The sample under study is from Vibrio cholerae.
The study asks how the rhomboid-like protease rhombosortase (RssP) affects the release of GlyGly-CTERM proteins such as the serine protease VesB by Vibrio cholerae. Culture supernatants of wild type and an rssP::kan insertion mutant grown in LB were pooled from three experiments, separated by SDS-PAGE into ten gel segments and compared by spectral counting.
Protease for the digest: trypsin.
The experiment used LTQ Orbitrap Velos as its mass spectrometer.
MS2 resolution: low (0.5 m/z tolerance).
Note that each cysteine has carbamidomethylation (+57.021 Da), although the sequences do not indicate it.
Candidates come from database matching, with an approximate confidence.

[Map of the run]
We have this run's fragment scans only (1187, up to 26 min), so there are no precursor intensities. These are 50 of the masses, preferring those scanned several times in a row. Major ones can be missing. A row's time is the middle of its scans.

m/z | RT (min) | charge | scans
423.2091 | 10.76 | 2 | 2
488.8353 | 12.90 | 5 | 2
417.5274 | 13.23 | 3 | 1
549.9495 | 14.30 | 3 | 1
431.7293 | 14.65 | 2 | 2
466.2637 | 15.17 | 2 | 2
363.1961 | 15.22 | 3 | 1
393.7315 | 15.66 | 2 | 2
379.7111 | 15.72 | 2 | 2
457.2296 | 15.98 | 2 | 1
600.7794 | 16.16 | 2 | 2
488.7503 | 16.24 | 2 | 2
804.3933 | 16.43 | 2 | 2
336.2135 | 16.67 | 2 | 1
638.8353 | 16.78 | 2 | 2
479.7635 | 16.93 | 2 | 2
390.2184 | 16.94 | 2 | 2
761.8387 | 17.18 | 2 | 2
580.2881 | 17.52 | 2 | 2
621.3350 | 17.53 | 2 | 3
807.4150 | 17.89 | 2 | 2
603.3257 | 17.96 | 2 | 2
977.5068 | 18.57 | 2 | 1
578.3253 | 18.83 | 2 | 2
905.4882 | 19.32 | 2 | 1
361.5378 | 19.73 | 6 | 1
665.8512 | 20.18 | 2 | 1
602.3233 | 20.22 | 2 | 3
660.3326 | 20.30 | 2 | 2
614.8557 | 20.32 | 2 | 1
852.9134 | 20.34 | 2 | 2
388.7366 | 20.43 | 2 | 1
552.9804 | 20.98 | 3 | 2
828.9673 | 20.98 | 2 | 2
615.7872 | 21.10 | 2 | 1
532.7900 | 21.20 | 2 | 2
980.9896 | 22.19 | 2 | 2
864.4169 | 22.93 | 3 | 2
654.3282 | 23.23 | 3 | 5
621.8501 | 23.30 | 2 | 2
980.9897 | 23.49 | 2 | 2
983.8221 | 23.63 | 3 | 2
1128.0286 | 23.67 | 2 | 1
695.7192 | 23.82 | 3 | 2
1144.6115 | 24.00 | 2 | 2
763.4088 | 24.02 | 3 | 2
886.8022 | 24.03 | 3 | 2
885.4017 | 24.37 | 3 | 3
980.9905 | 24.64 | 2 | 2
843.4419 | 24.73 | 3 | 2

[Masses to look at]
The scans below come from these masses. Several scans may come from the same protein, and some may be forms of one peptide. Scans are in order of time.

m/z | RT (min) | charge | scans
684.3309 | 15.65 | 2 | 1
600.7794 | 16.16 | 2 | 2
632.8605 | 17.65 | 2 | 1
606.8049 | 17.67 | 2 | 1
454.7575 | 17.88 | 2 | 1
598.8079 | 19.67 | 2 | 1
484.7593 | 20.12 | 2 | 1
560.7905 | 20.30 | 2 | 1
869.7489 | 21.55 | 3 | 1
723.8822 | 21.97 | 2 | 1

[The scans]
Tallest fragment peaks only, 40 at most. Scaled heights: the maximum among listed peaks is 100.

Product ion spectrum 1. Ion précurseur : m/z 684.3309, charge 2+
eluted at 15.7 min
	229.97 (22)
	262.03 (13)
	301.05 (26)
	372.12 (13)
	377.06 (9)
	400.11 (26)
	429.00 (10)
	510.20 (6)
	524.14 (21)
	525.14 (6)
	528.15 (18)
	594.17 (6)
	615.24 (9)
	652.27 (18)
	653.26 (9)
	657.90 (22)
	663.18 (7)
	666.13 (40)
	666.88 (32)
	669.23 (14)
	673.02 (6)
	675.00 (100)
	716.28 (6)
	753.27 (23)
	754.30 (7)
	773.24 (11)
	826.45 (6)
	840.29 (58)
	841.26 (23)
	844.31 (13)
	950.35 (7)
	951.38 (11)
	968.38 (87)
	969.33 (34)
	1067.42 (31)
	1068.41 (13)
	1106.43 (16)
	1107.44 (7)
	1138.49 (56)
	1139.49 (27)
Peak identities: y2+ +SR = 262.03 | y3+ +D = 377.06 | y4+ +F = 524.14 | y5+ +Q = 652.27 | y6+ +T = 753.27 | y7+ +S = 840.29 | y8+ +Q = 968.38 | y9+ +V = 1067.42 | y10+ +A = 1138.49 | b2+ +TQ = 229.97 | b3+ +A = 301.05 | b4+ +V = 400.11 | b5+ +Q = 528.15 | b6+ +S = 615.24 | b7+ +T = 716.28 | b8+ +Q = 844.31 | b10+ +FD = 1106.43 | y8-H2O+ = 950.35 | y8-NH3+ = 951.38 | b5-H2O+ = 510.20 | b8-H2O+ = 826.45 | a4+ = 372.12 | p-H2O++ = 675.00 | y4+ iso1 = 525.14 | y5+ iso1 = 653.26 | y6+ iso1 = 754.30 | y7+ iso1 = 841.26 | y8+ iso1 = 969.33 | y9+ iso1 = 1068.41 | b10+ iso1 = 1107.44 | y10+ iso1 = 1139.49
Interpretation: TQAVQSTQFDSR
Confidence in the match: 99%
Source protein: Peptidoglycan hydrolase FlgJ (flgJ, Q9KQ15)

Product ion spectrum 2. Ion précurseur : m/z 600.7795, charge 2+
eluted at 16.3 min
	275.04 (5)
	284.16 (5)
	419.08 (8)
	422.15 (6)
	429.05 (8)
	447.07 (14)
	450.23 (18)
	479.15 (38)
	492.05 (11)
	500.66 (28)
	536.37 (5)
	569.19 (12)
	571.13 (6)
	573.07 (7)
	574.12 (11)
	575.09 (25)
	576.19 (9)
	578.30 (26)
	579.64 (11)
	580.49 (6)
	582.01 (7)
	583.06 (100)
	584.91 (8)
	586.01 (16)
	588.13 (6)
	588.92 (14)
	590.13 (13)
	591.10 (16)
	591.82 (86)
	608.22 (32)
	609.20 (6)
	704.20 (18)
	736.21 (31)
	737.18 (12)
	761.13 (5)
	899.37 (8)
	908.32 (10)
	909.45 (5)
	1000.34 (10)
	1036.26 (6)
Peak identities: y2+ +QK = 275.04 | y3+ +F = 422.15 | y4+ +G = 479.15 | y5+ +E = 608.22 | y6+ +Q = 736.21 | y7+ +Y = 899.37 | y7++ = 450.23 | y8+ +T = 1000.34 | y8++ = 500.66 | y9++ +A = 536.37 | b3-H2O+ = 284.16 | b4-H2O+ = 447.07 | b5-H2O+ = 575.09 | b6-H2O+ = 704.20 | b7-H2O+ = 761.13 | b8-H2O+ = 908.32 | b9-H2O+ = 1036.26 | p-H2O++ = 591.82 | y5+ iso1 = 609.20 | y6+ iso1 = 737.18 | b8-H2O+ iso1 = 909.45
Interpretation: EATYQEGFQK
Confidence in the match: 99%
Source protein: Cytochrome b562 family protein (EYB64_13915, A0A7Z7VN89)

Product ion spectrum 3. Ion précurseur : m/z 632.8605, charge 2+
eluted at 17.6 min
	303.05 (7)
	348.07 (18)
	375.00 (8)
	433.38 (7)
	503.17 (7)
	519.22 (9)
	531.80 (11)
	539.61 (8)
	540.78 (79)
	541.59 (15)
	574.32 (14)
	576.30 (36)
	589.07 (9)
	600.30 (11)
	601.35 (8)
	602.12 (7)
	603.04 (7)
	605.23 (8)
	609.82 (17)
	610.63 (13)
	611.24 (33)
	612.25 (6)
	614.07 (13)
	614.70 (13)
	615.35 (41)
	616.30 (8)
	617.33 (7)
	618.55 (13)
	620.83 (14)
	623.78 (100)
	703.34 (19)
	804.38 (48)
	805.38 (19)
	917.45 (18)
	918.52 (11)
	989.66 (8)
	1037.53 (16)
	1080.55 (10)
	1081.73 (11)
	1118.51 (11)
Peak identities: y3+ +VEK = 375.00 | y4+ +K = 503.17 | y5+ +A = 574.32 | y6+ +E = 703.34 | y7+ +T = 804.38 | y8+ +L = 917.45 | y9+ +Y = 1080.55 | y9++ = 540.78 | y10++ +A = 576.30 | b3+ +IAY = 348.07 | b10+ = 1118.51 | y9-H2O++ = 531.80 | a4+ = 433.38 | p-H2O++ = 623.78 | y7+ iso1 = 805.38 | y8+ iso1 = 918.52
Interpretation: IAYLTEAKVEK
Confidence in the match: 99%
Source protein: Cholera enterotoxin subunit B (ctxB, P01556)

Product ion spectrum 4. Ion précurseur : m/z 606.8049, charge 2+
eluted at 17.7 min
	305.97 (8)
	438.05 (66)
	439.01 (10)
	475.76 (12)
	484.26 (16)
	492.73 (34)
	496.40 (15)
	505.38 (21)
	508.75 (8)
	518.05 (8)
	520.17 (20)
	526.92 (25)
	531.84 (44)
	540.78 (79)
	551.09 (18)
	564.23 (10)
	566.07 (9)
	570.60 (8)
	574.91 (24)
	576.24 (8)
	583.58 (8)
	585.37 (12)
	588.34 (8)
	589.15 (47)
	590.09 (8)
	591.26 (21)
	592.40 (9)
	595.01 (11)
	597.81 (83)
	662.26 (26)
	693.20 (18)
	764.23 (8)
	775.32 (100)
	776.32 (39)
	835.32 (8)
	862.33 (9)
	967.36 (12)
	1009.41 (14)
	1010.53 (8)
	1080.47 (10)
Peak identities: y4+ = 438.05 | y5+ +I = 551.09 | y7+ +AA = 693.20 | b5+ = 520.17 | b6+ +A = 591.26 | b7+ +A = 662.26 | b8+ +I = 775.32 | b9+ +S = 862.33 | b10+ +M(ox) = 1009.41 | b10++ = 505.38 | b11+ +A = 1080.47 | b11++ = 540.78 | p-H2O++ = 597.81 | y4+ iso1 = 439.01 | b6+ iso1 = 592.40 | b8+ iso1 = 776.32 | b10+ iso1 = 1010.53
Interpretation: TPHAIAAISM(ox)AN
Confidence in the match: 99%
Source protein: Cholera enterotoxin subunit B (ctxB, P01556)

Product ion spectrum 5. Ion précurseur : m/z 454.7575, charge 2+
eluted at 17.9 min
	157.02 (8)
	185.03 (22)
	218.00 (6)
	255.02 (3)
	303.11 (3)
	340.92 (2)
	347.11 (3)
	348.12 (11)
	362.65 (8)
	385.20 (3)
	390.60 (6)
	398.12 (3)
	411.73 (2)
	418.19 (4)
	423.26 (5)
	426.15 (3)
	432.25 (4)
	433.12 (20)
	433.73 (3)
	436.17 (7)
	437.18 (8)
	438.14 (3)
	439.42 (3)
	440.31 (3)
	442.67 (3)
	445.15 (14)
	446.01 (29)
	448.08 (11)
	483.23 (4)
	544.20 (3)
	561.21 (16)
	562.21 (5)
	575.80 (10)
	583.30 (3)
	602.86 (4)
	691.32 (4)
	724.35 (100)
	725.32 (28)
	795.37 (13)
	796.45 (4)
Against scan 3, the neutral mass is about 356.21 Da lighter. The peaks in common include that scan's b3+. Shifted by that mass: scan 3's y5+ to 218.00 (y2+ here), y6+ to 347.11 (y3+ here), y7+ to 448.08 (y4+ here), y8+ to 561.21 (y5+ here), y9+ to 724.35 (y6+ here).
Peak identities: y2+ +AK = 218.00 | y3+ +E = 347.11 | y4+ +T = 448.08 | y5+ +L = 561.21 | y6+ +Y = 724.35 | y6++ = 362.65 | y7+ +A = 795.37 | y7++ = 398.12 | b2+ +IA = 185.03 | b3+ +Y = 348.12 | b5+ +LT = 562.21 | b6+ +E = 691.32 | a2+ = 157.02 | p-H2O++ = 446.01 | y6+ iso1 = 725.32 | y7+ iso1 = 796.45
Interpretation: IAYLTEAK
Confidence in the match: 99%
Source protein: Cholera enterotoxin subunit B (ctxB, P01556)

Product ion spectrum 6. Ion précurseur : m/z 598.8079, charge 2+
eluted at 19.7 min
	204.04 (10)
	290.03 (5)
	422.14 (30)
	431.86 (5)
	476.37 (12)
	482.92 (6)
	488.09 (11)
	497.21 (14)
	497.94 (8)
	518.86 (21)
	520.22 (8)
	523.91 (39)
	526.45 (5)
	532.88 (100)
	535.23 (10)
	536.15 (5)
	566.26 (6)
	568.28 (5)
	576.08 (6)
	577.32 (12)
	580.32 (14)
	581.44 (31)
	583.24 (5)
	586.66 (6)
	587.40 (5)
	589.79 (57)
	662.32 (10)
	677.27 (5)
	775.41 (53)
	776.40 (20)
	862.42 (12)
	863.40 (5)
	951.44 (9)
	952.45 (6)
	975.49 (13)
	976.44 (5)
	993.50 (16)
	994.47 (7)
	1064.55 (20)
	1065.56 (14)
Against scan 4, this peptide measures about 15.99 Da lighter. The peaks in common include that scan's b5+, b7+, b8+ and b9+. Moved by the same mass, divided by the ion's charge: that scan's b10+ to 993.50, b10++ to 497.21, b11+ to 1064.55, b11++ to 532.88, y4+ to 422.14.
Peak identities: y2+ +AN = 204.04 | y4+ +SM = 422.14 | y5+ +I = 535.23 | y7+ +AA = 677.27 | b5+ = 520.22 | b7+ +AA = 662.32 | b8+ +I = 775.41 | b9+ +S = 862.42 | b9++ = 431.86 | b10+ +M = 993.50 | b10++ = 497.21 | b11+ +A = 1064.55 | b11++ = 532.88 | b10-H2O+ = 975.49 | b11-H2O++ = 523.91 | p-H2O++ = 589.79 | b8+ iso1 = 776.40 | b9+ iso1 = 863.40 | b10-H2O+ iso1 = 976.44 | b10+ iso1 = 994.47 | b11+ iso1 = 1065.56
Interpretation: TPHAIAAISMAN
Confidence in the match: 99%
Source protein: Cholera enterotoxin subunit B (ctxB, P01556)

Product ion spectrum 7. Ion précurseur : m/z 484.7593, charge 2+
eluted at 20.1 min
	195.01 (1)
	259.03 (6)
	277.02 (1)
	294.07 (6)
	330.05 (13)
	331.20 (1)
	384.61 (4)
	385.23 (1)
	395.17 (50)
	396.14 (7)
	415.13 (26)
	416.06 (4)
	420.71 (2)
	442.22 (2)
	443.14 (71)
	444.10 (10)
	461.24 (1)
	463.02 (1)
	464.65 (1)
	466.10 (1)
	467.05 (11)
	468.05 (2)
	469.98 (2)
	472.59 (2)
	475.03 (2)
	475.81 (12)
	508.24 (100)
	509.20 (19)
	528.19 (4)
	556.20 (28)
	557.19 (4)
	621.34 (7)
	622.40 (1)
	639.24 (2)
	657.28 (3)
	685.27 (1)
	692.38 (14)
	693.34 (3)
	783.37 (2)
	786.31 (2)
Peak identities: y2+ +FK = 294.07 | y3+ +T = 395.17 | y4+ +I = 508.24 | y5+ +I = 621.34 | y6+ +A = 692.38 | b2-H2O+ = 259.03 | b3-H2O+ = 330.05 | b4-H2O+ = 443.14 | b5-H2O+ = 556.20 | b6-H2O+ = 657.28 | p-H2O++ = 475.81 | y3+ iso1 = 396.14 | b4-H2O+ iso1 = 444.10 | y4+ iso1 = 509.20 | b5-H2O+ iso1 = 557.19 | y5+ iso1 = 622.40 | y6+ iso1 = 693.34
Interpretation: EM(ox)AIITFK
Confidence in the match: 99%
Source protein: Cholera enterotoxin subunit B (ctxB, P01556)

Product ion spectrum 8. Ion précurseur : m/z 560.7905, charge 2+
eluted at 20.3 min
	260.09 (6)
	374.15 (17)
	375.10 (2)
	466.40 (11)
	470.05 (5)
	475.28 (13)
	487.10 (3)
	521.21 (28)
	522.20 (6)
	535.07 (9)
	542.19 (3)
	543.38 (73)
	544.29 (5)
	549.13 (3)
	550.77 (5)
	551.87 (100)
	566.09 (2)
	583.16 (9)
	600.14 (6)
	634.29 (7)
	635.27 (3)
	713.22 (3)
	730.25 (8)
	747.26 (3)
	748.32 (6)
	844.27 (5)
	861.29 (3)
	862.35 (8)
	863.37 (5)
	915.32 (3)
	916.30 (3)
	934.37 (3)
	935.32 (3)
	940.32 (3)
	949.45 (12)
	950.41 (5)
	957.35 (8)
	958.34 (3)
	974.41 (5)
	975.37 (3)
Peak identities: y2+ +IK = 260.09 | y3+ +N = 374.15 | y4+ +F = 521.21 | y5+ +L = 634.29 | y6+ +N = 748.32 | y7+ +N = 862.35 | y8+ +S = 949.45 | y8++ = 475.28 | b5+ = 487.10 | b6+ +L = 600.14 | b7+ +F = 747.26 | b8+ +N = 861.29 | b9+ +I = 974.41 | y8-H2O++ = 466.40 | b5-NH3+ = 470.05 | b6-NH3+ = 583.16 | b7-NH3+ = 730.25 | b8-NH3+ = 844.27 | b9-NH3+ = 957.35 | p-H2O++ = 551.87 | y3+ iso1 = 375.10 | y4+ iso1 = 522.20 | y5+ iso1 = 635.27 | y7+ iso1 = 863.37 | y8+ iso1 = 950.41 | b9-NH3+ iso1 = 958.34 | b9+ iso1 = 975.37
Interpretation: GNSNNLFNIK
Confidence in the match: 99%
Source protein: Peptidoglycan hydrolase FlgJ (flgJ, Q9KQ15)

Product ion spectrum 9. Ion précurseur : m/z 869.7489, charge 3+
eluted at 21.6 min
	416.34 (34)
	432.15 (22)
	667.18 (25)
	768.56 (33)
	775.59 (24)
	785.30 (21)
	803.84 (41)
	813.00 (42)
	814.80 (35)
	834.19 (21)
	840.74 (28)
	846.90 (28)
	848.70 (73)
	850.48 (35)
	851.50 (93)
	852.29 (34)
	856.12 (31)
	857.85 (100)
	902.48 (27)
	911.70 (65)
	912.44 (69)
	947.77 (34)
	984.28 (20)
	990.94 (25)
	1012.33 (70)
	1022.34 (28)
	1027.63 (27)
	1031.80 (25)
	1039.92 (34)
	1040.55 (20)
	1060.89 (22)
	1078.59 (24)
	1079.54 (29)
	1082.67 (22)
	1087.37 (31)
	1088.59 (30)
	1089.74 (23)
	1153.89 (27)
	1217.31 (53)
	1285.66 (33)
Peak identities: y3+ +LQR = 416.34 | y19++ = 1012.33 | b8+ = 785.30 | b10+ +AQ = 984.28 | b13+ +TAE = 1285.66 | b18++ = 902.48 | b21++ +STS = 1039.92 | b24++ +ILQ = 1217.31
Interpretation: NANDGISIAQTAEGAM(ox)NESTSILQR
Confidence in the match: 90%
Source protein: Flagellin A (flaA, P0C6C3)

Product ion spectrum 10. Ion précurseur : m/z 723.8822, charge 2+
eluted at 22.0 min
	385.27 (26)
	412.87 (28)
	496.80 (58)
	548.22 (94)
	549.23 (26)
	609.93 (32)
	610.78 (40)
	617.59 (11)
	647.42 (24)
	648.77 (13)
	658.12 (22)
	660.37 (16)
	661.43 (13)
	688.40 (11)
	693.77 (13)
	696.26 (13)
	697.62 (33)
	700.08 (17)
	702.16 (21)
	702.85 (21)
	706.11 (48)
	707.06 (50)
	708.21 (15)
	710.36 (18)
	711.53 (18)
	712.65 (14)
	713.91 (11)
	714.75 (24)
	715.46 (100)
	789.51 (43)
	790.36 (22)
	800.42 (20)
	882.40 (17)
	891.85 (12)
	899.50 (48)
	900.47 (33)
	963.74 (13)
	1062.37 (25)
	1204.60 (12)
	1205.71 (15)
Peak identities: y3+ +PLR = 385.27 | y4+ +Y = 548.22 | y5+ +V = 647.42 | y7+ +AA = 789.51 | b8+ = 800.42 | b9+ +V = 899.50 | b9-NH3+ = 882.40 | p-H2O++ = 714.75 | y4+ iso1 = 549.23 | y7+ iso1 = 790.36 | b9+ iso1 = 900.47
Interpretation: SNEDLVAAVYPLR
Confidence in the match: 65%
Source protein: Peptidoglycan hydrolase FlgJ (flgJ, Q9KQ15), if the peptide is right

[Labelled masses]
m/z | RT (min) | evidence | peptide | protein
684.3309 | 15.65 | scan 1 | TQAVQSTQFDSR | flgJ
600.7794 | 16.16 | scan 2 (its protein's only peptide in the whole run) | EATYQEGFQK | Cytochrome b562 family protein (A0A7Z7VN89) (rests on one peptide)
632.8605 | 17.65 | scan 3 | IAYLTEAKVEK | ctxB
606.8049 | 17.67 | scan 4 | TPHAIAAISM(ox)AN | ctxB
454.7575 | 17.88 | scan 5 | IAYLTEAK | ctxB
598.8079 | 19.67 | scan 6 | TPHAIAAISMAN | ctxB
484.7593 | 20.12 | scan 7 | EM(ox)AIITFK | ctxB
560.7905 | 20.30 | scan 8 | GNSNNLFNIK | flgJ
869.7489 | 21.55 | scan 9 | NANDGISIAQTAEGAM(ox)NESTSILQR | flaA
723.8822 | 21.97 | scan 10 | SNEDLVAAVYPLR (uncertain) | flgJ, if the peptide is right

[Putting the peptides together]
- Scans 1 and 8: 2 peptides of Peptidoglycan hydrolase FlgJ (flgJ, Q9KQ15). These scans cover residues 150-161 and 206-215 of its 334 residues. Scan 10 may belong here too.
- Scans 3, 4, 5, 6 and 7: 4 peptides of Cholera enterotoxin subunit B (ctxB, P01556). These scans cover residues 57-64, 95-105 and 113-124 of its 124 residues.